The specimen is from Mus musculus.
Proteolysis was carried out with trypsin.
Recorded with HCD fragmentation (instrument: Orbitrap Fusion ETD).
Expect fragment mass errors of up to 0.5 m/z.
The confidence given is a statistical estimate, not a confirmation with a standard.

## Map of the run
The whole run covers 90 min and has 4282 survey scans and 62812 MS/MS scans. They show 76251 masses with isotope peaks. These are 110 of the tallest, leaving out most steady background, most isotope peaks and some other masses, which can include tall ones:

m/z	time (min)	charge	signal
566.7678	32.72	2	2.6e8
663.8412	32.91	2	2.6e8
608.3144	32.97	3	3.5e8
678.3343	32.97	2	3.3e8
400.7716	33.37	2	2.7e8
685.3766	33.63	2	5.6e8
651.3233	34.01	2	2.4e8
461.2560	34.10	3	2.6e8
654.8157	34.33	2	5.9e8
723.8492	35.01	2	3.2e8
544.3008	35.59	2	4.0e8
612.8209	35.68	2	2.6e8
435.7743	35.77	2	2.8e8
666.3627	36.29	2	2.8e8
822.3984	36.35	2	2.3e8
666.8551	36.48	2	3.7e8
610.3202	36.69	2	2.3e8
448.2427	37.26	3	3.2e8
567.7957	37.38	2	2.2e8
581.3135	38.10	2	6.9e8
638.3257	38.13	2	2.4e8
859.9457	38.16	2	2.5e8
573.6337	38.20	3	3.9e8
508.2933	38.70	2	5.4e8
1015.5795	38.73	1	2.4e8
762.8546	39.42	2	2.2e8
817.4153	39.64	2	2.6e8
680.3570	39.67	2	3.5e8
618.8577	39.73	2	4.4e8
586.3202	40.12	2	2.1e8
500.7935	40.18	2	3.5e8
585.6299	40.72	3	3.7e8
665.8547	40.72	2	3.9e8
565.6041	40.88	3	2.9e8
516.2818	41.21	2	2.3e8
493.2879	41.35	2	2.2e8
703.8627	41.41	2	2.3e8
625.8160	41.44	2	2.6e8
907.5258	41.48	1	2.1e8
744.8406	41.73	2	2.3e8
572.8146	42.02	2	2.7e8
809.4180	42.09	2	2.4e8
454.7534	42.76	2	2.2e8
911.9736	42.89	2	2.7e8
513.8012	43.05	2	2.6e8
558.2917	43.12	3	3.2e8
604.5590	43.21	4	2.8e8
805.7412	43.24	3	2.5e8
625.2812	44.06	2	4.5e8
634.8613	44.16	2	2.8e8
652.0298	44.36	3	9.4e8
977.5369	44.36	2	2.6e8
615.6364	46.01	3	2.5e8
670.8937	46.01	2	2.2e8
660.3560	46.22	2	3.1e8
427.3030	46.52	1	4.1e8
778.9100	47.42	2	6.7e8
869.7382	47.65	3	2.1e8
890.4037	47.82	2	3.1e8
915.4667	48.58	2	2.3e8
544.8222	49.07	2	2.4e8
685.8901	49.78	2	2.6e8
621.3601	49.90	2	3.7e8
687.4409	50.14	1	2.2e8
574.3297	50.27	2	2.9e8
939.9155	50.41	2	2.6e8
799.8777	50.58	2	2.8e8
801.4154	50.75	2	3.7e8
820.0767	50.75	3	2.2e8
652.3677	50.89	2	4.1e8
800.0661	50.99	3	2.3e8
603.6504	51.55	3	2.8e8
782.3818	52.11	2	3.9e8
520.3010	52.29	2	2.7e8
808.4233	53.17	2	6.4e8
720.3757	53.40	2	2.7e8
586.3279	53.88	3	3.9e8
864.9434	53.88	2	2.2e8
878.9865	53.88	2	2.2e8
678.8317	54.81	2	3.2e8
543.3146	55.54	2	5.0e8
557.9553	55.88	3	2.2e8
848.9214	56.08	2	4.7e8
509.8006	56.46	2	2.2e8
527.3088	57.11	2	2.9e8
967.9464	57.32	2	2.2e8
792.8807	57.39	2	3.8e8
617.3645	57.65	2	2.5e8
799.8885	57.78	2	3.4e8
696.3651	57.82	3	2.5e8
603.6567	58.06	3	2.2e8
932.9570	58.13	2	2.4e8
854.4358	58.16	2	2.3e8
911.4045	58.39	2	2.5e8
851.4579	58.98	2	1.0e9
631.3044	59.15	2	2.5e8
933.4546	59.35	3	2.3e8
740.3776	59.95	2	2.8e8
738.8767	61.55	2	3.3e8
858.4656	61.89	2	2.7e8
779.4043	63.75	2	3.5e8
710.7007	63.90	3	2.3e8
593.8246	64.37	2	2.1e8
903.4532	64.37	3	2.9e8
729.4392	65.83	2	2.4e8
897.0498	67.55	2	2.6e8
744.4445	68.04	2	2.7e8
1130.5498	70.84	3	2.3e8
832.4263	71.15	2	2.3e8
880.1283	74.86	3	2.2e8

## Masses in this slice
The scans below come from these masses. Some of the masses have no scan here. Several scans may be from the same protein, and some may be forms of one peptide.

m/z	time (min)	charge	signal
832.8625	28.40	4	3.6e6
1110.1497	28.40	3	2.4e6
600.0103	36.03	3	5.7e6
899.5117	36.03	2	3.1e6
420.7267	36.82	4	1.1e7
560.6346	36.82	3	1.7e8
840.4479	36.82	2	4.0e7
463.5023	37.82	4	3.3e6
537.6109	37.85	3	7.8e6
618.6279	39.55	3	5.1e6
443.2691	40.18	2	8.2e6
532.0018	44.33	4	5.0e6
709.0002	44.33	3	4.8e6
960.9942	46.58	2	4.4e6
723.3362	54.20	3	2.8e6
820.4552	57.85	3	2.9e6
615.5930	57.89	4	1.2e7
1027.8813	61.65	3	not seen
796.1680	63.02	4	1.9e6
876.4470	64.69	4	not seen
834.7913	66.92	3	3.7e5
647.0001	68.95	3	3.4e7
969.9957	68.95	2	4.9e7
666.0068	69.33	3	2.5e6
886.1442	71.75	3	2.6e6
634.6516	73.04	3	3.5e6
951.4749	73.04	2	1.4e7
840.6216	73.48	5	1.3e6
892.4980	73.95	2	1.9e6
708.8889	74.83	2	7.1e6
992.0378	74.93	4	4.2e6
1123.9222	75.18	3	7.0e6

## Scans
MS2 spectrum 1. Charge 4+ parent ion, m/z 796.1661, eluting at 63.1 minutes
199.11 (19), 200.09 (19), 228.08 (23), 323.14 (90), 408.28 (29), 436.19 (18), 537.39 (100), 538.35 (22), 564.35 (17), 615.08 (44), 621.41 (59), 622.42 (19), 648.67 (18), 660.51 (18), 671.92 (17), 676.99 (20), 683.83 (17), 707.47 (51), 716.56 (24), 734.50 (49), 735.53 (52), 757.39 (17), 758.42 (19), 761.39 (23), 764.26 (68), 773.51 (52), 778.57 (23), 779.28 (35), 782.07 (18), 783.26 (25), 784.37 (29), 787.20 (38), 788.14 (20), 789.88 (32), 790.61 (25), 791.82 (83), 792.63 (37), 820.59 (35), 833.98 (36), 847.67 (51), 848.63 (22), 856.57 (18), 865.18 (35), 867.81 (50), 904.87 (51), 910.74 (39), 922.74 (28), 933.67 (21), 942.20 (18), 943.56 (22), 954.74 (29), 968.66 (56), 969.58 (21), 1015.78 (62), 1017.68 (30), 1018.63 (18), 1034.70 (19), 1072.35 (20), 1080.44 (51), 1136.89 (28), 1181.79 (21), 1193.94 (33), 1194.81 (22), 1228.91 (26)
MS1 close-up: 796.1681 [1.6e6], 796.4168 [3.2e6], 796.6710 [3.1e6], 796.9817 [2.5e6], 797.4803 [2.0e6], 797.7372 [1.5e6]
Interpreted peaks: 436.19 [b(4)-17] | 564.35 [y(4) or b(5)-18] | 615.08 [y(11)^2] | 621.41 [y(5)] | 622.42 [y(5) M+1] | 734.50 [y(6)] | 758.42 [y(19)^3] | 778.57 [b(7)-18] | 779.28 [b(20)^3] | 791.82 [prec-18^4] | 833.98 [y(21)^3] | 847.67 [y(7)] | 848.63 [y(7) M+1] | 865.18 [y(15)^2] | 867.81 [y(22)^3] | 910.74 [y(23)^3 or b(8)] | 922.74 [y(16)^2] | 968.66 [b(16)-18^2] | 1015.78 [y(17)^2] | 1017.68 [y(9)] | 1018.63 [y(9) M+1] | 1080.44 [y(18)^2] | 1136.89 [y(19)^2] | 1193.94 [y(20)^2] | 1228.91 [y(11)]
Top candidate: QPNLETINLEWDHPEHPNGILIGYILR, 99%
From: Neurofascin (Nfasc, Q810U3)

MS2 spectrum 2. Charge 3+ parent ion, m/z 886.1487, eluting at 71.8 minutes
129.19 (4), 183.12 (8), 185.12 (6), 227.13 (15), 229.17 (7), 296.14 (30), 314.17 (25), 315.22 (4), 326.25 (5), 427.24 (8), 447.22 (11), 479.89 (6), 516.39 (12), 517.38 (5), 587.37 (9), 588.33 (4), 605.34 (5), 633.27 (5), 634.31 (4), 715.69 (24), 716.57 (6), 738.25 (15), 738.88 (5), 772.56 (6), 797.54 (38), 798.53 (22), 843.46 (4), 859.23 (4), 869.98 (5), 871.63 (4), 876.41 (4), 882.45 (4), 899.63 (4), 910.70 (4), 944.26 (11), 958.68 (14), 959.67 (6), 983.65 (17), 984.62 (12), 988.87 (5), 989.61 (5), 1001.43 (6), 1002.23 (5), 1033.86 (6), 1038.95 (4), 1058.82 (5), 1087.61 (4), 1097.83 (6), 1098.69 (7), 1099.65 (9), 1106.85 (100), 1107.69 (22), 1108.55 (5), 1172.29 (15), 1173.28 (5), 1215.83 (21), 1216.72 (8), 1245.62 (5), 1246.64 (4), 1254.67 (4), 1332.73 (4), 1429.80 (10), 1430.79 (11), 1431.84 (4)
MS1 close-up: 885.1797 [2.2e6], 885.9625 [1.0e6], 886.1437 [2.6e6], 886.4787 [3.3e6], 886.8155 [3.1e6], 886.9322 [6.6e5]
Interpreted peaks: 129.19 [y(1)-18] | 229.17 [y(2)-17] | 479.89 [y(8)^2] | 843.46 [y(7)-18] | 859.23 [y(14)^2] | 944.26 [y(16)^2] | 958.68 [y(8)] | 959.67 [y(8) M+1] | 1087.61 [y(9)] | 1215.83 [y(10)] | 1216.72 [y(10) M+1]
Top candidate: [+43.0058]-ALSMPLNGLKEEDKEPLIELFVK, 30% / anything else, 70%
From: Chloride intracellular channel protein 4 (Clic4, Q9QYB1), if the peptide is right

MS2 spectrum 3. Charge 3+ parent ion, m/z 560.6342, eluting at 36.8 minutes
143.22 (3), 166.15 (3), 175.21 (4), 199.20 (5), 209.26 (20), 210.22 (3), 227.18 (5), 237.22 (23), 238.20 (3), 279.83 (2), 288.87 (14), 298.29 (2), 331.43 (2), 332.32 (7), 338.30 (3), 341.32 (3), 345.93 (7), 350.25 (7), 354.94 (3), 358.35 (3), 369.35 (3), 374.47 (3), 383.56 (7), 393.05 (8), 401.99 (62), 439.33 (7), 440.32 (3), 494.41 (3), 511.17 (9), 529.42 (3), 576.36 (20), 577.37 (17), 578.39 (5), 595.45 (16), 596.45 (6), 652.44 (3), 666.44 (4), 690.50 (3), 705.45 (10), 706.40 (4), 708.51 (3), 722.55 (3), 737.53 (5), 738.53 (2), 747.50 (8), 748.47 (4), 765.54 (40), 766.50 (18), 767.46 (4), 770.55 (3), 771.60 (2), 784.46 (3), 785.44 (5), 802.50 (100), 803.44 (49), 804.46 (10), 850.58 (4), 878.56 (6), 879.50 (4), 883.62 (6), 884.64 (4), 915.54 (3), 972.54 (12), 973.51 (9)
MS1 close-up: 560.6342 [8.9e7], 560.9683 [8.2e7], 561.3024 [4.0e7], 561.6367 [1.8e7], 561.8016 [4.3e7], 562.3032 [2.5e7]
Interpreted peaks: 175.21 [y(1)] | 209.26 [a(2)] | 237.22 [b(2)] | 288.87 [y(4)^2] | 298.29 [b(6)^2] | 332.32 [b(3)-18] | 338.30 [y(2)] | 350.25 [b(3)] | 354.94 [b(7)^2] | 401.99 [y(6)^2] | 439.33 [y(3)] | 440.32 [y(3) M+1] | 494.41 [b(5)] | 576.36 [y(4)] | 595.45 [b(6)] | 596.45 [b(6) M+1] | 690.50 [b(7)-18] | 705.45 [y(5)] | 706.40 [y(5) M+1] | 708.51 [b(7)] | 722.55 [y(13)^2] | 747.50 [b(8)-18] | 748.47 [b(8)-18 M+1] | 765.54 [b(8)] | 766.50 [b(8) M+1] | 784.46 [y(6)-18] | 785.44 [y(6)-17] | 802.50 [y(6)] | 803.44 [y(6) M+1] | 878.56 [b(9)] | 879.50 [b(9) M+1] | 915.54 [y(7)] | 972.54 [y(8)] | 973.51 [y(8) M+1]
Top candidate: HVLSGTLGIPEHTYR, 99%
From: Thy-1 membrane glycoprotein (Thy1, P01831)

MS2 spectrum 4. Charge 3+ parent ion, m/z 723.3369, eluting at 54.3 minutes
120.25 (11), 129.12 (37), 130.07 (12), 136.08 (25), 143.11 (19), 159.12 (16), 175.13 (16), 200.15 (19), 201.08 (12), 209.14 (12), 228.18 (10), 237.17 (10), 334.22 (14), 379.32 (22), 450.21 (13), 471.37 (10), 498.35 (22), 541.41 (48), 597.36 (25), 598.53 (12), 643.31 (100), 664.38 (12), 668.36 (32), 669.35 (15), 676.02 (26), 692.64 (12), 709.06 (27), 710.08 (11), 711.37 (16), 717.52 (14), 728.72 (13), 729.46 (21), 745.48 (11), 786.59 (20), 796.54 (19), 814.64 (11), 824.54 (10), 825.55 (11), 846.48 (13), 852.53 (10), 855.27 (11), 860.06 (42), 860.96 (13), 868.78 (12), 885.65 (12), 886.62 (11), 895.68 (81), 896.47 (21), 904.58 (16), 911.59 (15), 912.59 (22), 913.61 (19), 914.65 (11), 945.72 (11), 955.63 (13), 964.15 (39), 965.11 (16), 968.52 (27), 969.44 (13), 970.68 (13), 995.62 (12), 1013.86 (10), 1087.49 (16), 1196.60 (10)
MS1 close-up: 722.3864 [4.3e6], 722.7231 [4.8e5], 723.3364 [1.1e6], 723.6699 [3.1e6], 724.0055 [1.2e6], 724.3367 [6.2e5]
Interpreted peaks: 120.25 [imm(F)] | 136.08 [imm(Y)] | 143.11 [b(1)] | 175.13 [y(1)] | 379.32 [b(3)] | 450.21 [b(4)] | 498.35 [y(3)] | 541.41 [y(9)^2] | 597.36 [y(4) or b(5)] | 643.31 [y(16)^3] | 668.36 [y(5)] | 669.35 [y(5) M+1] | 717.52 [prec-18^3] | 786.59 [y(13)^2 or b(14)^2] | 796.54 [y(6)] | 860.06 [y(14)^2] | 895.68 [y(15)^2] | 911.59 [y(7)] | 964.15 [y(16)^2] | 968.52 [y(8)] | 969.44 [y(8) M+1] | 1013.86 [y(17)^2] | 1087.49 [b(9)] | 1196.60 [y(10)]
Top candidate: [+43.0058]-VVHAFDMEDLGDKAVYC[+57.0215]R, 80% / anything else, 20%
From: CDGSH iron-sulfur domain-containing protein 1 (Cisd1, Q91WS0), if the peptide is right

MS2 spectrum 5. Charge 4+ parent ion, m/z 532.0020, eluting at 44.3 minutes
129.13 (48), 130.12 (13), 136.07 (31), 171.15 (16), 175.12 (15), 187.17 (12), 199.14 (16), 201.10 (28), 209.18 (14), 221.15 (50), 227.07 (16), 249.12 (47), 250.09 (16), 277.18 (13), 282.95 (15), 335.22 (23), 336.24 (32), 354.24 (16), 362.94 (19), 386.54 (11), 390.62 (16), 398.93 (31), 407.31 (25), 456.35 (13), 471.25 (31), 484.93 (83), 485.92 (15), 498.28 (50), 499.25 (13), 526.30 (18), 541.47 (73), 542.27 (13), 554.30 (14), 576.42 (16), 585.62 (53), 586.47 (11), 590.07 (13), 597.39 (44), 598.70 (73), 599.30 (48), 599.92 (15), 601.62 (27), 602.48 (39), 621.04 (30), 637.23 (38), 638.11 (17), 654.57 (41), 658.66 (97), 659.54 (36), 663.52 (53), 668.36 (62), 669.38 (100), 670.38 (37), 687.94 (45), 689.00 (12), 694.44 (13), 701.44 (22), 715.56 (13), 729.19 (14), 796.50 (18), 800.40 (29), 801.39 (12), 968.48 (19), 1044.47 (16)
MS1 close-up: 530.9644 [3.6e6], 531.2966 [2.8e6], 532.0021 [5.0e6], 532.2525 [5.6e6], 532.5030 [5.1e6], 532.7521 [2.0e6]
Interpreted peaks: 136.07 [imm(Y)] | 171.15 [a(2)] | 175.12 [y(1)] | 199.14 [b(2)] | 335.22 [y(2)] | 336.24 [b(3)] | 398.93 [y(6)^2] | 407.31 [b(4)] | 456.35 [y(7)^2 or b(8)-18^2] | 484.93 [y(8)^2] | 498.28 [y(3)] | 499.25 [y(3) M+1] | 541.47 [y(9)^2] | 554.30 [b(5)] | 597.39 [y(4)] | 598.70 [y(10)^2] | 663.52 [y(11)^2] | 668.36 [y(5)] | 669.38 [b(6)] | 670.38 [b(6) M+1] | 729.19 [y(12)^2 or b(13)^2] | 796.50 [y(6)] | 800.40 [b(7)] | 801.39 [b(7) M+1] | 968.48 [y(8)] | 1044.47 [b(9)]
Top candidate: VVHAFDMEDLGDKAVYC[+57.0215]R, 99%
From: CDGSH iron-sulfur domain-containing protein 1 (Cisd1, Q91WS0)

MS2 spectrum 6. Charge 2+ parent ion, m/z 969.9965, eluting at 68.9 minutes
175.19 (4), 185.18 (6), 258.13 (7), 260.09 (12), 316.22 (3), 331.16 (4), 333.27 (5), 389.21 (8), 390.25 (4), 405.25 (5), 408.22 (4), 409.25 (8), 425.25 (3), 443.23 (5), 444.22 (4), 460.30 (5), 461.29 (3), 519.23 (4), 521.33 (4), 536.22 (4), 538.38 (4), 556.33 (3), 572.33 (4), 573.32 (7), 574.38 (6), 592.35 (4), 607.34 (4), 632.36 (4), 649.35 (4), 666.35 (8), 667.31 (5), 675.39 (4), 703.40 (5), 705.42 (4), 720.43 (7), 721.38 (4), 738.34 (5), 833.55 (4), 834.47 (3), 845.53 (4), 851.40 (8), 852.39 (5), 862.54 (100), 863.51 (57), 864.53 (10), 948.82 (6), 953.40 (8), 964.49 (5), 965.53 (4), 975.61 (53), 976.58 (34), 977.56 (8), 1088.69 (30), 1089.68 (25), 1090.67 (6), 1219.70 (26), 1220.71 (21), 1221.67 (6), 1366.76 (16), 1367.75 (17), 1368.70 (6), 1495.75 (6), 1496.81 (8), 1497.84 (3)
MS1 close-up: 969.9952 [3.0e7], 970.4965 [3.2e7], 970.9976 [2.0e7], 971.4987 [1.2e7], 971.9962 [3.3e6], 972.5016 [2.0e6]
Interpreted peaks: 175.19 [y(1)] | 185.18 [b(2)] | 316.22 [b(3)] | 409.25 [y(3)] | 521.33 [y(4)-17] | 538.38 [y(4)] | 556.33 [b(5)-17] | 573.32 [b(5)] | 592.35 [y(5)-17] | 649.35 [y(6)-17] | 666.35 [y(6)] | 703.40 [b(6)-17] | 720.43 [b(6)] | 721.38 [b(6) M+1] | 833.55 [b(7)-18] | 845.53 [y(8)-17] | 851.40 [b(7)] | 852.39 [b(7) M+1] | 862.54 [y(8)] | 863.51 [y(8) M+1] | 964.49 [b(8)] | 975.61 [y(9)] | 976.58 [y(9) M+1] | 1088.69 [y(10)] | 1089.68 [y(10) M+1] | 1219.70 [y(11)] | 1220.71 [y(11) M+1] | 1366.76 [y(12)] | 1495.75 [y(13)]
Top candidate: LAMQEFMILPVGAESFR, 99%
From: Gamma-enolase (Eno2, P17183)

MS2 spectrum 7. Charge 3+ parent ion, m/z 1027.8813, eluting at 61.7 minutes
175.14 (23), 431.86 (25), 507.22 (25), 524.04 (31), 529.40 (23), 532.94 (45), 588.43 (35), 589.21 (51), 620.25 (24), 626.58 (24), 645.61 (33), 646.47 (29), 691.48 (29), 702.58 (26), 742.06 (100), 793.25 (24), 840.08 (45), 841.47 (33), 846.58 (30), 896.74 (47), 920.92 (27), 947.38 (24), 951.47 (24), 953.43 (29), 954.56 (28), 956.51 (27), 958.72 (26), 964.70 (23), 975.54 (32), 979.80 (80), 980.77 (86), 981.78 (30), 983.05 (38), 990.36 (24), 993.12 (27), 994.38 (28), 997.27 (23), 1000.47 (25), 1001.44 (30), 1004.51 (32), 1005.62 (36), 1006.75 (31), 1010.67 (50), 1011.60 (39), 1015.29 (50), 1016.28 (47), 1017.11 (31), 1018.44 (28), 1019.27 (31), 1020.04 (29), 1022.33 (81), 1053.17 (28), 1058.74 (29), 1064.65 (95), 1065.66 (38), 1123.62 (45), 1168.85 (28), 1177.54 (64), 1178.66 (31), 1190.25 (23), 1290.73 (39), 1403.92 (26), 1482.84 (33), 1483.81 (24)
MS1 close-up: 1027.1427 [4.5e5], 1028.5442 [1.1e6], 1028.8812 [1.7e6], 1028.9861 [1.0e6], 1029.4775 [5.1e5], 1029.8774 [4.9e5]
Interpreted peaks: 431.86 [b(8)^2] | 507.22 [b(4)] | 532.94 [b(10)^2] | 691.48 [b(6)] | 702.58 [b(13)^2] | 742.06 [y(15)^2] | 840.08 [y(17)^2] | 841.47 [y(9)] | 896.74 [y(18)^2] | 953.43 [y(19)^2] | 954.56 [y(10)] | 1015.29 [b(19)^2] | 1022.33 [prec-18^3] | 1064.65 [b(20)^2 or b(10)] | 1290.73 [b(12)] | 1403.92 [b(13)] | 1482.84 [y(15)]
Top candidate: H[+57.0215]IAQLAGNSDLILPVPAFNVINGGSHAGNK, 30% / anything else, 70%
From: Gamma-enolase (Eno2, P17183), if the peptide is right

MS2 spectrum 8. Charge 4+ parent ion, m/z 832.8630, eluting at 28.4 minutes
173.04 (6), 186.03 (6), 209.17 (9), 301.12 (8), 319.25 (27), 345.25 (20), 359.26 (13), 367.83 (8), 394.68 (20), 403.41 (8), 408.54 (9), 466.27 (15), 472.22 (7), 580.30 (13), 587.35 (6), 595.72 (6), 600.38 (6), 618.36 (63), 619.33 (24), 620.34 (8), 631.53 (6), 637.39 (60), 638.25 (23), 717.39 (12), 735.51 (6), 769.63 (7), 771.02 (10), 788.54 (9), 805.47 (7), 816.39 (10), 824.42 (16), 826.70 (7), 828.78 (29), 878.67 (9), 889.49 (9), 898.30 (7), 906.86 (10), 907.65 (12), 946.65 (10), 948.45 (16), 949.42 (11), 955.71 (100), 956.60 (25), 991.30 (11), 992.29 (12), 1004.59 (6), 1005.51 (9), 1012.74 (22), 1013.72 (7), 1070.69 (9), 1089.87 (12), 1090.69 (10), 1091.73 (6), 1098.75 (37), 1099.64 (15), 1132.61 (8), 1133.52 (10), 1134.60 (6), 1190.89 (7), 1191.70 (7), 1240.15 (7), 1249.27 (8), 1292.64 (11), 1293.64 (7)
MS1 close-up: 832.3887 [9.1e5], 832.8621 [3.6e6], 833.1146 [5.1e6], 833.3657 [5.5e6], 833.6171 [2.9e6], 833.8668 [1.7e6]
Interpreted peaks: 209.17 [b(2)] | 301.12 [y(3)-18] | 319.25 [y(3)] | 367.83 [b(7)^2] | 394.68 [y(8)^2] | 466.27 [b(4)] | 580.30 [b(5)] | 600.38 [y(6)-18] | 618.36 [y(6)] | 637.39 [b(6) or y(20)^3] | 717.39 [y(7)] | 735.51 [y(15)^2] | 771.02 [y(16)^2] | 805.47 [a(8)] | 816.39 [b(8)-17] | 828.78 [prec-18^4] | 878.67 [y(18)^2] | 889.49 [y(9)] | 906.86 [y(19)^2] | 946.65 [y(20)-18^2] | 948.45 [b(9)] | 949.42 [b(9) M+1] | 955.71 [y(20)^2] | 1004.59 [y(10)] | 1005.51 [b(10)] | 1012.74 [y(21)^2] | 1098.75 [y(23)^2] | 1132.61 [y(12)] | 1133.52 [b(11)] | 1134.60 [b(11) M+1]
Top candidate: HAEQNGPVDGQGDNPGSQAAEHGADTAVPSDGDK, 99%
From: Heat shock 70 kDa protein 4 (Hspa4, Q61316)

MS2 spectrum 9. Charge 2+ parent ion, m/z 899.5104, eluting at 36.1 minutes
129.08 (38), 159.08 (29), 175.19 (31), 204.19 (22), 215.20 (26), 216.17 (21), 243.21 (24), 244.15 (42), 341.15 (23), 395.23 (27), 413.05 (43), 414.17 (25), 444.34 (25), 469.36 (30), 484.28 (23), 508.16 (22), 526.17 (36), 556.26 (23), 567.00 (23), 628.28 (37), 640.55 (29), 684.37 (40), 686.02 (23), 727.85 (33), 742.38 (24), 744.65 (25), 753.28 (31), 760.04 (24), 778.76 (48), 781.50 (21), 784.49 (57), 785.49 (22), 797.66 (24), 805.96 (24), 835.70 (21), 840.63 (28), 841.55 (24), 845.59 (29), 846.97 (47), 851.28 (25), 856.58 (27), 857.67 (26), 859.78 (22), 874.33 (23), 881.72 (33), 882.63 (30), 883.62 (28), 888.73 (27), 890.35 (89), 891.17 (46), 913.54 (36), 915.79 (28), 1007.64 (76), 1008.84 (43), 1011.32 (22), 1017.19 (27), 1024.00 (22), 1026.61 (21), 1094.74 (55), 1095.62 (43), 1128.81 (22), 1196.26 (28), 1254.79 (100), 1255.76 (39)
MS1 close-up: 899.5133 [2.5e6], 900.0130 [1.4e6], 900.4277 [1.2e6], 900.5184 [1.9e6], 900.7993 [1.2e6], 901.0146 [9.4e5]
Interpreted peaks: 129.08 [y(1)-18] | 215.20 [a(2)] | 243.21 [b(2)] | 244.15 [y(2)] | 469.36 [y(4)] | 628.28 [y(11)^2] | 684.37 [y(6)] | 727.85 [y(13)^2] | 778.76 [y(14)^2] | 797.66 [y(7)] | 890.35 [prec-18^2] | 1007.64 [y(9)] | 1008.84 [y(9) M+1] | 1094.74 [y(10)] | 1095.62 [y(10) M+1] | 1254.79 [y(11)] | 1255.76 [y(11) M+1]
Top candidate: ELTSIC[+57.0215]SPIISKPKPK, 99%
From: Heat shock 70 kDa protein 4 (Hspa4, Q61316)

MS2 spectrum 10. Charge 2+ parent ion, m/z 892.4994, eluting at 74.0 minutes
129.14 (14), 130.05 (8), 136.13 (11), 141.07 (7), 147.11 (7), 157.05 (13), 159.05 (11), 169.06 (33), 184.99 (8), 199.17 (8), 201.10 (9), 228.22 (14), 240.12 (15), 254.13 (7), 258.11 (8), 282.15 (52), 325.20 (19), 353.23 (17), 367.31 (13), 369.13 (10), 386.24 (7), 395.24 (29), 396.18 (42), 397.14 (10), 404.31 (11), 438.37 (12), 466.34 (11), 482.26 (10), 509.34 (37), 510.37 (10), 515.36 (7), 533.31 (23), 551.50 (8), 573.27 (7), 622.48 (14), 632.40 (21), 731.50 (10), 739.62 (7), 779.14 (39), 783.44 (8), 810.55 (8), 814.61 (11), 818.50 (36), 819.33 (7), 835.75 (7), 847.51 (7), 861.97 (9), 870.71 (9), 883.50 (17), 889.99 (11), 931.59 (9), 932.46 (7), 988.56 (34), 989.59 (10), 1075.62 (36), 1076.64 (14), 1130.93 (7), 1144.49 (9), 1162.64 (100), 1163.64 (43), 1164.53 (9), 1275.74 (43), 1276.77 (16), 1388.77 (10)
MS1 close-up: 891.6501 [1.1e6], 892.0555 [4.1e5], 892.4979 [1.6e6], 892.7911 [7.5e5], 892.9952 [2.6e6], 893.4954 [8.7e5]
Interpreted peaks: 129.14 [a(1) or y(1)-18] | 147.11 [y(1)] | 157.05 [b(1)] | 228.22 [b(2)] | 258.11 [y(2)-18] | 325.20 [b(3)] | 386.24 [y(3)-18] | 396.18 [b(4)] | 397.14 [b(4) M+1] | 404.31 [y(3)] | 466.34 [y(8)^2] | 509.34 [b(5)] | 510.37 [b(5) M+1] | 515.36 [y(4)-18] | 533.31 [y(4)] | 622.48 [b(6)] | 632.40 [y(5)] | 731.50 [y(6)] | 779.14 [y(15)^2] | 814.61 [y(16)^2] | 818.50 [y(7)] | 819.33 [y(7) M+1] | 883.50 [prec-18^2] | 931.59 [y(8)] | 932.46 [y(8) M+1] | 988.56 [y(9)] | 989.59 [y(9) M+1] | 1075.62 [y(10)] | 1076.64 [y(10) M+1] | 1162.64 [y(11)] | 1163.64 [y(11) M+1] | 1275.74 [y(12)] | 1276.77 [y(12) M+1] | 1388.77 [y(13)]
Top candidate: [+43.0058]-IAPALISSGISVVEQEK, 90%
From: Gamma-enolase (Eno2, P17183)

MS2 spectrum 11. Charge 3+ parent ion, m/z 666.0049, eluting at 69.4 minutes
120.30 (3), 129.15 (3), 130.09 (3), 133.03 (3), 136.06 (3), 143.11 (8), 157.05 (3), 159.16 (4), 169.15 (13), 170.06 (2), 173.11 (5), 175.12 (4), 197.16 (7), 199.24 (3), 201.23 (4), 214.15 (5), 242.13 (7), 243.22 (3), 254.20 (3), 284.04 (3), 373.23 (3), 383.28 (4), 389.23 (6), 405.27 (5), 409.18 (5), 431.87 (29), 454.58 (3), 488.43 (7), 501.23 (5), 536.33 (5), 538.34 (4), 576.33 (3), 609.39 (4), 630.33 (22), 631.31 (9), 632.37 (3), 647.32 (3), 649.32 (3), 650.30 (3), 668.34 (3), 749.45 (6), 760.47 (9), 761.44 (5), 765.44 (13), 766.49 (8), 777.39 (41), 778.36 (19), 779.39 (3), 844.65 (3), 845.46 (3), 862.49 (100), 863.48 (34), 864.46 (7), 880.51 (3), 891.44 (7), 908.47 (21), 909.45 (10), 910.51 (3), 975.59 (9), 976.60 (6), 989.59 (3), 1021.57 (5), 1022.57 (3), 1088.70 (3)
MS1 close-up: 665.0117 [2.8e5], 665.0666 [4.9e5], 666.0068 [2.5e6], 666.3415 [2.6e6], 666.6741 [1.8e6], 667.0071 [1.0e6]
Against scan 6, the neutral mass is about 57.01 Da heavier. Shared peaks include scan 6's y(1), y(3), y(4), y(8), y(9) and y(10). Moved by the same mass: scan 6's b(2) to 242.13, b(3) to 373.23, b(5) to 630.33, b(6) to 777.39, b(7) to 908.47.
Interpreted peaks: 143.11 [a(1)] | 175.12 [y(1)] | 214.15 [a(2)] | 242.13 [b(2)] | 373.23 [b(3)] | 383.28 [y(7)^2] | 409.18 [y(3)] | 431.87 [y(8)^2] | 488.43 [y(9)^2] | 501.23 [b(4)] | 538.34 [y(4)] | 609.39 [y(5)] | 630.33 [b(5)] | 631.31 [b(5) M+1] | 649.32 [y(6)-17] | 749.45 [a(6)] | 760.47 [b(6)-17] | 761.44 [b(6)-17 M+1] | 765.44 [y(7)] | 766.49 [y(7) M+1] | 777.39 [b(6)] | 778.36 [b(6) M+1] | 845.46 [y(8)-17] | 862.49 [y(8)] | 863.48 [y(8) M+1] | 891.44 [b(7)-17] | 908.47 [b(7)] | 909.45 [b(7) M+1] | 975.59 [y(9)] | 976.60 [y(9) M+1] | 1021.57 [b(8)] | 1022.57 [b(8) M+1] | 1088.70 [y(10)]
Top candidate: [+57.0215]-LAMQEFMILPVGAESFR, 75% / anything else, 25%
From: Gamma-enolase (Eno2, P17183), if the peptide is right

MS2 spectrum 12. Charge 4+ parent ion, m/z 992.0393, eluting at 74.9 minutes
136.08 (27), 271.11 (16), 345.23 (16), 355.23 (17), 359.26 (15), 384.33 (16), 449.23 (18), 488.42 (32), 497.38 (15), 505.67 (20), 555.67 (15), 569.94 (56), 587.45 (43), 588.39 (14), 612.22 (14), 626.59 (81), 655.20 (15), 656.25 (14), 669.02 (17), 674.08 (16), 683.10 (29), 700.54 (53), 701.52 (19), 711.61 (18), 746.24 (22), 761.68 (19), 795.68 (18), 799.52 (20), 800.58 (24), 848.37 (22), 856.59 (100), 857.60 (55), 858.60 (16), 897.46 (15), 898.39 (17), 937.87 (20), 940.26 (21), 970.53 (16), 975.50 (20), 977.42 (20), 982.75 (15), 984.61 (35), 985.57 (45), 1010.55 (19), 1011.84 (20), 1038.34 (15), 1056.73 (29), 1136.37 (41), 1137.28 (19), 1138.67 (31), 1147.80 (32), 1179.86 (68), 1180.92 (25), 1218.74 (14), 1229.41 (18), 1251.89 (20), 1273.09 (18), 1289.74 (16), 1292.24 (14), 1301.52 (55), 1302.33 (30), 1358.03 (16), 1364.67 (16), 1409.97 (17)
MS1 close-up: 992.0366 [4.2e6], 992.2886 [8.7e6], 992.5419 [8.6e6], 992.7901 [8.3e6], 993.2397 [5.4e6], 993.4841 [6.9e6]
Interpreted peaks: 136.08 [imm(Y)] | 359.26 [y(3)] | 449.23 [b(7)^2] | 488.42 [y(4)] | 569.94 [b(9)^2] | 587.45 [y(5)] | 588.39 [y(5) M+1] | 626.59 [b(10)^2] | 683.10 [b(11)^2] | 700.54 [y(6)] | 701.52 [y(6) M+1] | 711.61 [b(12)^2] | 799.52 [y(7)] | 856.59 [y(8)] | 857.60 [y(8) M+1] | 897.46 [b(7)] | 940.26 [b(26)^3] | 984.61 [y(9)] | 1010.55 [b(8)] | 1136.37 [y(21)^2] | 1138.67 [b(9)] | 1147.80 [y(10)] | 1179.86 [y(22)^2] | 1218.74 [y(11)] | 1229.41 [y(23)^2] | 1251.89 [b(10)] | 1273.09 [y(24)^2] | 1292.24 [y(25)-18^2] | 1301.52 [y(25)^2] | 1358.03 [y(26)^2] | 1409.97 [b(26)^2]
Top candidate: SRWPQELLQLLGSVSPNSVKPEMVAAYQGVLVELAR, 99%
From: Neurochondrin (Ncdn, Q9Z0E0)

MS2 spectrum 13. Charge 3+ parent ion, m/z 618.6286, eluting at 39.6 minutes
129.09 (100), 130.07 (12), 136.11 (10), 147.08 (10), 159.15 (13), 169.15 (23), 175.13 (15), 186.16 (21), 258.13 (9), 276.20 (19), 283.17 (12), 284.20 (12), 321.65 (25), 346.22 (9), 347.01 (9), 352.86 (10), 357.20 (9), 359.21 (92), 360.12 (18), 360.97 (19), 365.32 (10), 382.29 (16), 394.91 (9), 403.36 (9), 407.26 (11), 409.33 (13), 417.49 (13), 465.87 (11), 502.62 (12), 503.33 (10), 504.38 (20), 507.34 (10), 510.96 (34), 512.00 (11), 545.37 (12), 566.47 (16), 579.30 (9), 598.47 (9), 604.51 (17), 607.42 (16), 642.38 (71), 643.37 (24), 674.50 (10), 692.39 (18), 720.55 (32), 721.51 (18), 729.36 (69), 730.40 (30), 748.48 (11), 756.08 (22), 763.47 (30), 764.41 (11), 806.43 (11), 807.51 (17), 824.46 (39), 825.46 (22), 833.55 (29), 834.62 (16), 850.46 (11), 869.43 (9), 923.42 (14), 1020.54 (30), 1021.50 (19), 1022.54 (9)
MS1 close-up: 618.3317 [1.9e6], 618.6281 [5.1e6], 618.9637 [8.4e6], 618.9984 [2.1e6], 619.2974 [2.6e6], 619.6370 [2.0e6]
Interpreted peaks: 136.11 [imm(Y)] | 159.15 [b(1)] | 175.13 [y(1)] | 359.21 [y(3)] | 360.12 [y(3) M+1] | 365.32 [y(7)^2] | 502.62 [y(9)^2] | 507.34 [b(4)] | 545.37 [y(5)] | 642.38 [y(6)] | 643.37 [y(6) M+1] | 674.50 [y(12)^2] | 729.36 [y(7)] | 730.40 [y(7) M+1] | 748.48 [b(13)^2] | 756.08 [y(13)^2] | 850.46 [b(7)]
Top candidate: [+43.0058]-DGKYDLDFKSPADPSR, 55% / DGKYDLDFK[+43.0058]SPADPSR, 30%
These differ only in where the modification sits.
From: Gamma-enolase (Eno2, P17183)

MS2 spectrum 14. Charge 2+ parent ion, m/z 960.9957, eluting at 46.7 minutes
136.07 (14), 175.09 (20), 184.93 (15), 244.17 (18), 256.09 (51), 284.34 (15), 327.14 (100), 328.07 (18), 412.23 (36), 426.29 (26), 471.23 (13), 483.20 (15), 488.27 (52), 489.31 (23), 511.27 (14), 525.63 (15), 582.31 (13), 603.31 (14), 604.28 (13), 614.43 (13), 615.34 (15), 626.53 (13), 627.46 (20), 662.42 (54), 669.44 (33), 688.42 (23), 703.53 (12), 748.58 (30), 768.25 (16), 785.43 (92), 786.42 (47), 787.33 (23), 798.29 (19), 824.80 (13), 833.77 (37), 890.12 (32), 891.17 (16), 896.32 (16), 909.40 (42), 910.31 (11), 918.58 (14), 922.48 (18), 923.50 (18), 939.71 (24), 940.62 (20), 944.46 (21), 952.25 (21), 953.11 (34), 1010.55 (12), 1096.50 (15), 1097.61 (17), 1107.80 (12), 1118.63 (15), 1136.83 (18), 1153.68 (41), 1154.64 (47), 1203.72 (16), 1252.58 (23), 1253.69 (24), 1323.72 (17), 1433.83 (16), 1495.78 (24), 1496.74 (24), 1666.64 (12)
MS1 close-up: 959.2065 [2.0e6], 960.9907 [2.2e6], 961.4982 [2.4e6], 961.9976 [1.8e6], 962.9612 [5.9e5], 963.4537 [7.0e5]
Interpreted peaks: 175.09 [y(1)] | 256.09 [b(2)] | 327.14 [b(3)] | 426.29 [b(4)] | 471.23 [y(4)-17] | 488.27 [y(4)] | 489.31 [y(4) M+1] | 669.44 [b(6)] | 688.42 [y(6)] | 748.58 [y(14)^2] | 768.25 [b(7)] | 785.43 [y(7)] | 786.42 [y(7) M+1] | 798.29 [y(15)^2] | 833.77 [y(16)^2] | 890.12 [y(17)^2] | 922.48 [y(8)] | 952.25 [prec-18^2] | 1096.50 [y(10)] | 1118.63 [b(11)-18] | 1153.68 [y(11)] | 1252.58 [y(12)] | 1433.83 [b(14)] | 1495.78 [y(14)] | 1496.74 [y(14) M+1]
Top candidate: [+43.0058]-VIAVNEVGSSHPSLPSER, 85% / anything else, 15%
From: Neurofascin (Nfasc, Q810U3)

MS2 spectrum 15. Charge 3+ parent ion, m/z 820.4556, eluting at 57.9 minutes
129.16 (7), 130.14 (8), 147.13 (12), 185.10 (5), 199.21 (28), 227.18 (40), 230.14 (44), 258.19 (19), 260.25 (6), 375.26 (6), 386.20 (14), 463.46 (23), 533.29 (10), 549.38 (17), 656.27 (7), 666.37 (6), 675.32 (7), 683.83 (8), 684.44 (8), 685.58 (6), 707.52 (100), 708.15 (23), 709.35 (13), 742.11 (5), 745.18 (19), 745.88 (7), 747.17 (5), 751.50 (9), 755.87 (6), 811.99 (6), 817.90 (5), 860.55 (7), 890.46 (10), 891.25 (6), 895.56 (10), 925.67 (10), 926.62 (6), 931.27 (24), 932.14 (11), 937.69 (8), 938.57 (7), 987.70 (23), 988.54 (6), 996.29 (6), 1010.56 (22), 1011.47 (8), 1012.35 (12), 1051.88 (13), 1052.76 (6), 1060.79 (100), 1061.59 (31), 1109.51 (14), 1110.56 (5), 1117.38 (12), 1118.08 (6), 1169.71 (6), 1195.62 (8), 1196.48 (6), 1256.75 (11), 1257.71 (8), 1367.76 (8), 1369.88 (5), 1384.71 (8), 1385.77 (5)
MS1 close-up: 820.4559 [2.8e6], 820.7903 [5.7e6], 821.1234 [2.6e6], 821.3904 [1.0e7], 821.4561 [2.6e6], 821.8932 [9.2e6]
Interpreted peaks: 129.16 [y(1)-18] | 130.14 [y(1)-17] | 147.13 [y(1)] | 199.21 [a(2)] | 227.18 [b(2)] | 260.25 [y(2)] | 386.20 [y(6)^2] | 463.46 [y(8)^2] | 656.27 [y(16)^3] | 675.32 [y(17)^3] | 707.52 [y(18)^3] | 742.11 [y(13)^2] | 745.18 [y(19)^3] | 890.46 [y(15)^2] | 925.67 [y(8)] | 926.62 [y(8) M+1] | 987.70 [b(17)^2] | 1012.35 [y(17)^2] | 1060.79 [y(18)^2] | 1117.38 [y(19)^2] | 1169.71 [y(10)] | 1369.88 [y(12)]
Top candidate: LLLPGWC[+57.0215]HLTVEDGPREILIK, 99%
From: Neurochondrin (Ncdn, Q9Z0E0)

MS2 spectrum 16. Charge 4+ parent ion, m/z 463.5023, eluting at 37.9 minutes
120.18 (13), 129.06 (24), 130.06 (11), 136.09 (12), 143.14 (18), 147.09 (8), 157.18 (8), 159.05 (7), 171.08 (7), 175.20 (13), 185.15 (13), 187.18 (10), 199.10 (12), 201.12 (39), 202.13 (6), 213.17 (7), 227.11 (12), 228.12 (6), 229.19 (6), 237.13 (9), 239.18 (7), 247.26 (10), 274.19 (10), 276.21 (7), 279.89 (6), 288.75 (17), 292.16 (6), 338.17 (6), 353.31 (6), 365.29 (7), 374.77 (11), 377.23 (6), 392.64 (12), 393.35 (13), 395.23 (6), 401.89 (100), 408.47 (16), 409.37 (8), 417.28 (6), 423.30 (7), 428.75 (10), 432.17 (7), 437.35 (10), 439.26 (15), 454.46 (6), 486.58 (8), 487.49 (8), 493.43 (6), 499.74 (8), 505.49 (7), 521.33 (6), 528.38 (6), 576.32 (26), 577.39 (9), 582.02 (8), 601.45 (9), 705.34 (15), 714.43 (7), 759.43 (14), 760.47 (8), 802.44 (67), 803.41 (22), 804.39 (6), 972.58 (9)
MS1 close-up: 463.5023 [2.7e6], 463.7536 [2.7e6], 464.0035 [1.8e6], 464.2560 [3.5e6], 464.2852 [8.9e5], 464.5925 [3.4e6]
Interpreted peaks: 136.09 [imm(Y)] | 157.18 [y(1)-18] | 175.20 [y(1)] | 288.75 [y(4)^2] | 292.16 [b(2)-17] | 338.17 [y(2)] | 353.31 [y(5)^2] | 401.89 [y(6)^2] | 439.26 [y(3)] | 521.33 [b(4)] | 576.32 [y(4)] | 577.39 [y(4) M+1] | 705.34 [y(5)] | 802.44 [y(6)] | 803.41 [y(6) M+1] | 972.58 [y(8)]
Top candidate: [+43.0058]-KHVLSGTLGIPEHTYR, 45% / anything else, 55%
From: Thy-1 membrane glycoprotein (Thy1, P01831), if the peptide is right

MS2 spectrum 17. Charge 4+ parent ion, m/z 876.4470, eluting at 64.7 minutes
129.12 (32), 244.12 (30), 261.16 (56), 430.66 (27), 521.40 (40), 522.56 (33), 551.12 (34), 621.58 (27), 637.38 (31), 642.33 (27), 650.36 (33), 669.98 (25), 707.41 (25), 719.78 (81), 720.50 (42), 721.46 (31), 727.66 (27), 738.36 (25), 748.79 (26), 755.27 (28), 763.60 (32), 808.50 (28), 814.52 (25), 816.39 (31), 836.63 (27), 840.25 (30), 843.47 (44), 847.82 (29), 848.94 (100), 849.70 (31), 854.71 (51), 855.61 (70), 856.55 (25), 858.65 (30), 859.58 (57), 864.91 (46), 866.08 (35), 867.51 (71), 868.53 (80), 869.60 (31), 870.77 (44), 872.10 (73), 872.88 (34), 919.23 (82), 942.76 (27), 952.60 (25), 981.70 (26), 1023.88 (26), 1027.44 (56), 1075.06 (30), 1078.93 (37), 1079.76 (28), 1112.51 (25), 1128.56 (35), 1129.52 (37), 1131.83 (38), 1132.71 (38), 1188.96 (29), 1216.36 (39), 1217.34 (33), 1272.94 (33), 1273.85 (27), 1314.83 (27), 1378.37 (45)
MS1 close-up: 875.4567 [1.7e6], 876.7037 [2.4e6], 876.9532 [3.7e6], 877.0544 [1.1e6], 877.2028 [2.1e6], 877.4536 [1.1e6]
Interpreted peaks: none made
Top candidate: none found

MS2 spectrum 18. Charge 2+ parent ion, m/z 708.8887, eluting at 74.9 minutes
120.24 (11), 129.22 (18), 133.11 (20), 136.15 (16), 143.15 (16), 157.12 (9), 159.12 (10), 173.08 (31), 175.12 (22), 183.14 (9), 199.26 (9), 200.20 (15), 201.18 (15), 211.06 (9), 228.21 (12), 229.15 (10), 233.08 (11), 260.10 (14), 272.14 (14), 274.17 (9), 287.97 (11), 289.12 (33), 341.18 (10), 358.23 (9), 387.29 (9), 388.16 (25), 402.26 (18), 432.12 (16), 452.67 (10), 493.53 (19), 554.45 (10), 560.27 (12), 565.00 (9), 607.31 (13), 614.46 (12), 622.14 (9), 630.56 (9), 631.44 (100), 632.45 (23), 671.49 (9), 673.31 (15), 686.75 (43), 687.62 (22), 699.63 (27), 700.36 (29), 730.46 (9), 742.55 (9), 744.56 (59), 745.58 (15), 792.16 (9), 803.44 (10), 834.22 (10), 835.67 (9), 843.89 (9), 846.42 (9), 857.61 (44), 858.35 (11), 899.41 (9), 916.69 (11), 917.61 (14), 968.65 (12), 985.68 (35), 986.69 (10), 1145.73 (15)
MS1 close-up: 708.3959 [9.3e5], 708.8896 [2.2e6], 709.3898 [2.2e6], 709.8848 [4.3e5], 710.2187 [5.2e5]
Interpreted peaks: 120.24 [imm(F)] | 157.12 [y(1)-18] | 173.08 [b(1)] | 175.12 [y(1)] | 272.14 [b(2)] | 274.17 [y(2)] | 387.29 [y(3)] | 432.12 [b(3)] | 493.53 [y(8)^2] | 560.27 [b(4)] | 631.44 [y(5)] | 632.45 [y(5) M+1] | 673.31 [b(5)] | 744.56 [y(6)] | 745.58 [y(6) M+1] | 857.61 [y(7)] | 968.65 [y(8)-17] | 985.68 [y(8)] | 986.69 [y(8) M+1] | 1145.73 [y(9)]
Top candidate: [+43.0058]-EVC[+57.0215]QLLPFLVR, 90%
From: Neurochondrin (Ncdn, Q9Z0E0)

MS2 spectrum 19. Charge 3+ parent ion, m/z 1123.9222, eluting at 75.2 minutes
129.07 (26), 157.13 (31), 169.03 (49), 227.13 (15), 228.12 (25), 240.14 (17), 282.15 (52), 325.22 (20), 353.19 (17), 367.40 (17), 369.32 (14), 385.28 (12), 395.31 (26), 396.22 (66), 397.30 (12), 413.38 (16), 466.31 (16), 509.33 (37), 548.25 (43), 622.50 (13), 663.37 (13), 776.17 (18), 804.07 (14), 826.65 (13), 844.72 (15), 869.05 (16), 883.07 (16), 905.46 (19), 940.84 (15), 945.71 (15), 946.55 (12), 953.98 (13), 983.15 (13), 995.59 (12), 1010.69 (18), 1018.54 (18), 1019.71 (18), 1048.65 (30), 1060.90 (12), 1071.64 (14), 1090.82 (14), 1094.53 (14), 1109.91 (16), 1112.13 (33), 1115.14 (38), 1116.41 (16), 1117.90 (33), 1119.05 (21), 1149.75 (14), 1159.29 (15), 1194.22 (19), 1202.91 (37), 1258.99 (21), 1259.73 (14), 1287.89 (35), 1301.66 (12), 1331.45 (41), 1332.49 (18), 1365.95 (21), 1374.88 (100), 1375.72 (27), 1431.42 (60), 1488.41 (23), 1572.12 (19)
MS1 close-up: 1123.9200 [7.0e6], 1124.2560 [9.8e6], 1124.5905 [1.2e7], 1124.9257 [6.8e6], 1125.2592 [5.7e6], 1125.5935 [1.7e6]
Relative to scan 10, this peptide measures about 1585.76 Da heavier. Recurring here: that scan's b(1), b(2), b(3), b(4), b(5) and b(6). Shifted by that mass, divided by the ion's charge: that scan's y(8)^2 to 1258.99 (y(22)^2 here), y(15)^2 to 1572.12 (y(29)^2 here).
Interpreted peaks: 129.07 [a(1) or y(1)-18] | 157.13 [b(1)] | 228.12 [b(2)] | 325.22 [b(3)] | 396.22 [b(4)] | 397.30 [b(4) M+1] | 509.33 [b(5)] | 548.25 [y(5)] | 622.50 [b(6)] | 663.37 [y(6)] | 905.46 [y(8)] | 995.59 [y(17)^2] | 1018.54 [y(9)] | 1109.91 [y(19)^2] | 1117.90 [prec-18^3] | 1159.29 [y(20)^2] | 1202.91 [y(21)^2] | 1258.99 [y(22)^2] | 1287.89 [y(23)^2] | 1331.45 [y(24)^2] | 1374.88 [y(25)^2] | 1431.42 [y(26)^2] | 1572.12 [y(29)^2]
Top candidate: [+43.0058]-IAPALISSGISVVEQEKLDNLMLELDGTENK, 90%
From: Gamma-enolase (Eno2, P17183)

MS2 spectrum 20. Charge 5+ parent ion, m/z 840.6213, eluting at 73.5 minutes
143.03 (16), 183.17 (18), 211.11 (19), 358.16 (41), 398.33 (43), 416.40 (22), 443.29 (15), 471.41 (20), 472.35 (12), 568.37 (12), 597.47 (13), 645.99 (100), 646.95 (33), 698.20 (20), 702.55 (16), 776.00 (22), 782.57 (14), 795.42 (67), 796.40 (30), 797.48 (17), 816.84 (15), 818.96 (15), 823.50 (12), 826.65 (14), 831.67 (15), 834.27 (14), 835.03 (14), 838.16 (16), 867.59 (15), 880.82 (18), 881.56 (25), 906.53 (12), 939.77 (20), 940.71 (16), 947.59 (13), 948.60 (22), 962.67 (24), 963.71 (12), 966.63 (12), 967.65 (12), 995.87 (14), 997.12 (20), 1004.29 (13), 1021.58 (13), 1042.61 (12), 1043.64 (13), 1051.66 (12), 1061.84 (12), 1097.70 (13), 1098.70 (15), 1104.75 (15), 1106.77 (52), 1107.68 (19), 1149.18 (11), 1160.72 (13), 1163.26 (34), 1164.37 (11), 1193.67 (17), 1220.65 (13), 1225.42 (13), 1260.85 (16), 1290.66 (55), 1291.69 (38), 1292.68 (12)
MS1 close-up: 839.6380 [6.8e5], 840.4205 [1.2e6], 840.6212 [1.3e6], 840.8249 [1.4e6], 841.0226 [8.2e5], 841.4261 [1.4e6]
Interpreted peaks: 398.33 [y(6)^2] | 597.47 [y(10)^2] | 645.99 [y(11)^2] | 698.20 [y(5)] | 702.55 [y(12)^2] | 776.00 [y(13)^2 or b(20)^3] | 795.42 [y(6)] | 796.40 [y(6) M+1] | 962.67 [b(17)^2] | 1042.61 [b(18)^2] | 1097.70 [b(19)-18^2] | 1106.77 [b(19)^2] | 1163.26 [b(20)^2] | 1193.67 [y(10)] | 1290.66 [y(11)] | 1291.69 [y(11) M+1]
Top candidate: GLSEDFQRAEDASKFELC[+57.0215]QLLPLFLPPTTVPPEC[+57.0215]HR via the M+1 peak, 85% / anything else, 15%
From: Neurochondrin (Ncdn, Q9Z0E0)

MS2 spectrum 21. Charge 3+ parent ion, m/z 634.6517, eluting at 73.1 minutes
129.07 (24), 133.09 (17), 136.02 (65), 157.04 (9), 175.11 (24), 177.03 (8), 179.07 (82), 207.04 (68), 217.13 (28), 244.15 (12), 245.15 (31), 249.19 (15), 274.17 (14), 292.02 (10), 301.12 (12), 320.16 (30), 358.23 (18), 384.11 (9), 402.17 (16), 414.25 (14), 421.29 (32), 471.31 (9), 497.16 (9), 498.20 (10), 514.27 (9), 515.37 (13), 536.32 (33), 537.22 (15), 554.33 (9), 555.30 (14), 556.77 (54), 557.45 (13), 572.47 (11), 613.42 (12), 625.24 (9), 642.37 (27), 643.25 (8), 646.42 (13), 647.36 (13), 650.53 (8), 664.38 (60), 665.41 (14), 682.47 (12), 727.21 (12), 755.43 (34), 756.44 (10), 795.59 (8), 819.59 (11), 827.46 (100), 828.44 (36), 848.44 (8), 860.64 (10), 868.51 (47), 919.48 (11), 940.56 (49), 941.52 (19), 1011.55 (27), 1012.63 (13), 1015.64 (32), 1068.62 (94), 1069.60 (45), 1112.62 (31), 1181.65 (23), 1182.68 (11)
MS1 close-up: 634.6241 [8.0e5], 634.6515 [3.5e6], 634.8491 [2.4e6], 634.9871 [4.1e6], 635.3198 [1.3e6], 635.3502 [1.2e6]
Interpreted peaks: 136.02 [imm(Y)] | 175.11 [y(1)] | 179.07 [a(1)] | 207.04 [b(1)] | 274.17 [y(2)] | 320.16 [b(2)] | 414.25 [y(6)^2] | 421.29 [y(3)] | 536.32 [y(4)] | 537.22 [y(4) M+1] | 646.42 [y(11)-18^2 or y(5)-18] | 664.38 [y(5)] | 665.41 [y(5) M+1] | 827.46 [y(6)] | 828.44 [y(6) M+1] | 848.44 [y(15)^2] | 940.56 [y(7)] | 941.52 [y(7) M+1] | 1011.55 [y(8)] | 1012.63 [y(8) M+1] | 1068.62 [y(9)] | 1069.60 [y(9) M+1] | 1181.65 [y(10)] | 1182.68 [y(10) M+1]
Top candidate: [+43.0058]-YITGDQLGALYQDFVR, 90%
From: Gamma-enolase (Eno2, P17183)

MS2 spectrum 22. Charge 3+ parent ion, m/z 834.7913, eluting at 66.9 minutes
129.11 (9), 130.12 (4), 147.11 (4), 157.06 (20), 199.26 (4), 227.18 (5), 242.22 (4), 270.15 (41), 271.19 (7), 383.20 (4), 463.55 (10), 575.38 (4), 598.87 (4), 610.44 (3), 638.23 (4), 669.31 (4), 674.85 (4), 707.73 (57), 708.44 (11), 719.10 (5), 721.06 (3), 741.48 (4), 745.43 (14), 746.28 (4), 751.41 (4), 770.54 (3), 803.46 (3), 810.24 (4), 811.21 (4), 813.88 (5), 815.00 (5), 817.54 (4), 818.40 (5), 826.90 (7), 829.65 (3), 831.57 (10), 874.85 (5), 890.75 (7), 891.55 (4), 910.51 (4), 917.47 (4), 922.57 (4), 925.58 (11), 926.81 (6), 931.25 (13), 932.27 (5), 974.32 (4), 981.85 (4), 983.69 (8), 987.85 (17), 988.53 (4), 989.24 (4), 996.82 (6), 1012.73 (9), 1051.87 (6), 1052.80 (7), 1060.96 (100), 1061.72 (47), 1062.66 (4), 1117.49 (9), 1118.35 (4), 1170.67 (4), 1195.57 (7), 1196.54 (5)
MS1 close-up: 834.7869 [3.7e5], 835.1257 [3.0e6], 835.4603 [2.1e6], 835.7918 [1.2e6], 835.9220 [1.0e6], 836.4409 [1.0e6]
Relative to scan 15, this peptide measures about 43.01 Da heavier. The peaks in common include scan 15's y(1), y(8), y(8)^2, y(18)^2, y(18)^3, y(19)^2 and y(19)^3. Moved by the same mass: that scan's b(2) to 270.15.
Interpreted peaks: 129.11 [a(1) or y(1)-18] | 147.11 [y(1)] | 157.06 [b(1)] | 270.15 [b(2)] | 383.20 [b(3)] | 463.55 [y(8)^2] | 707.73 [y(18)^3] | 745.43 [y(19)^3] | 925.58 [y(8)] | 983.69 [y(16)^2] | 1060.96 [y(18)^2] | 1117.49 [y(19)^2]
Top candidate: [+43.0058]-LLLPGWC[+57.0215]HLTVEDGPREILIK, 90%
From: Neurochondrin (Ncdn, Q9Z0E0)

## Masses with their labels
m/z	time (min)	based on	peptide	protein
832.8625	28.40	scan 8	HAEQNGPVDGQGDNPGSQAAEHGADTAVPSDGDK	Hspa4
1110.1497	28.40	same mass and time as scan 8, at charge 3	HAEQNGPVDGQGDNPGSQAAEHGADTAVPSDGDK	Hspa4
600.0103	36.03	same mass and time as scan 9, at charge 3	ELTSIC[+57.0215]SPIISKPKPK	Hspa4
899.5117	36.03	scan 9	ELTSIC[+57.0215]SPIISKPKPK	Hspa4
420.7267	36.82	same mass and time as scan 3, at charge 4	HVLSGTLGIPEHTYR	Thy1
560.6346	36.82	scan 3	HVLSGTLGIPEHTYR	Thy1
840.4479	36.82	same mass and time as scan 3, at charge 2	HVLSGTLGIPEHTYR	Thy1
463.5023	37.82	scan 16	[+43.0058]-KHVLSGTLGIPEHTYR (only a guess)	Thy1, if the peptide is right
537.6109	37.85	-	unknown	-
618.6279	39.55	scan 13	[+43.0058]-DGKYDLDFKSPADPSR (site uncertain)	Eno2
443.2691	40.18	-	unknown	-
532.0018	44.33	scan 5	VVHAFDMEDLGDKAVYC[+57.0215]R	Cisd1
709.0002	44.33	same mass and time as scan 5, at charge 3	VVHAFDMEDLGDKAVYC[+57.0215]R	Cisd1
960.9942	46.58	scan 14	[+43.0058]-VIAVNEVGSSHPSLPSER	Nfasc
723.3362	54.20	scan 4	[+43.0058]-VVHAFDMEDLGDKAVYC[+57.0215]R (uncertain)	Cisd1, if the peptide is right
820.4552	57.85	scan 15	LLLPGWC[+57.0215]HLTVEDGPREILIK	Ncdn
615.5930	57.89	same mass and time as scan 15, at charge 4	LLLPGWC[+57.0215]HLTVEDGPREILIK	Ncdn
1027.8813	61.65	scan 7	H[+57.0215]IAQLAGNSDLILPVPAFNVINGGSHAGNK (only a guess)	Eno2, if the peptide is right
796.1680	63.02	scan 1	QPNLETINLEWDHPEHPNGILIGYILR	Nfasc
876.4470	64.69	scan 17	unknown	-
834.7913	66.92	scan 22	[+43.0058]-LLLPGWC[+57.0215]HLTVEDGPREILIK	Ncdn
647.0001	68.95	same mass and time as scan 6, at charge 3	LAMQEFMILPVGAESFR	Eno2
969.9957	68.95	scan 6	LAMQEFMILPVGAESFR	Eno2
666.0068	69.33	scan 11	[+57.0215]-LAMQEFMILPVGAESFR (uncertain)	Eno2, if the peptide is right
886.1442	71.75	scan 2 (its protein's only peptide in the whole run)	[+43.0058]-ALSMPLNGLKEEDKEPLIELFVK (only a guess)	Clic4, if the peptide is right (rests on one peptide)
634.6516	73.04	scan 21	[+43.0058]-YITGDQLGALYQDFVR	Eno2
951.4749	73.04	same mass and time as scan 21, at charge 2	[+43.0058]-YITGDQLGALYQDFVR	Eno2
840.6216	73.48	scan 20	GLSEDFQRAEDASKFELC[+57.0215]QLLPLFLPPTTVPPEC[+57.0215]HR via the M+1 peak	Ncdn
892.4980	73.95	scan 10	[+43.0058]-IAPALISSGISVVEQEK	Eno2
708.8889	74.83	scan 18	[+43.0058]-EVC[+57.0215]QLLPFLVR	Ncdn
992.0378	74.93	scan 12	SRWPQELLQLLGSVSPNSVKPEMVAAYQGVLVELAR	Ncdn
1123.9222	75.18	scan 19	[+43.0058]-IAPALISSGISVVEQEKLDNLMLELDGTENK	Eno2

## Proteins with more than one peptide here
- Scans 1 and 14: 2 peptides of Neurofascin (Nfasc, Q810U3). These scans cover residues 702-719 and 835-861 of its 1240 residues.
- Scans 6, 10, 13, 19 and 21: 5 peptides of Gamma-enolase (Eno2, P17183). These scans cover residues 73-103, 163-179 and 254-285 of its 434 residues. Scans 7 and 11 may belong here too.
- Scans 8 and 9: 2 peptides of Heat shock 70 kDa protein 4 (Hspa4, Q61316). These scans cover residues 775-790 and 800-833 of its 841 residues.
- Scans 12, 15, 18, 20 and 22: 4 peptides of Neurochondrin (Ncdn, Q9Z0E0). These scans cover residues 224-259, 413-423, 463-483 and 661-696 of its 729 residues.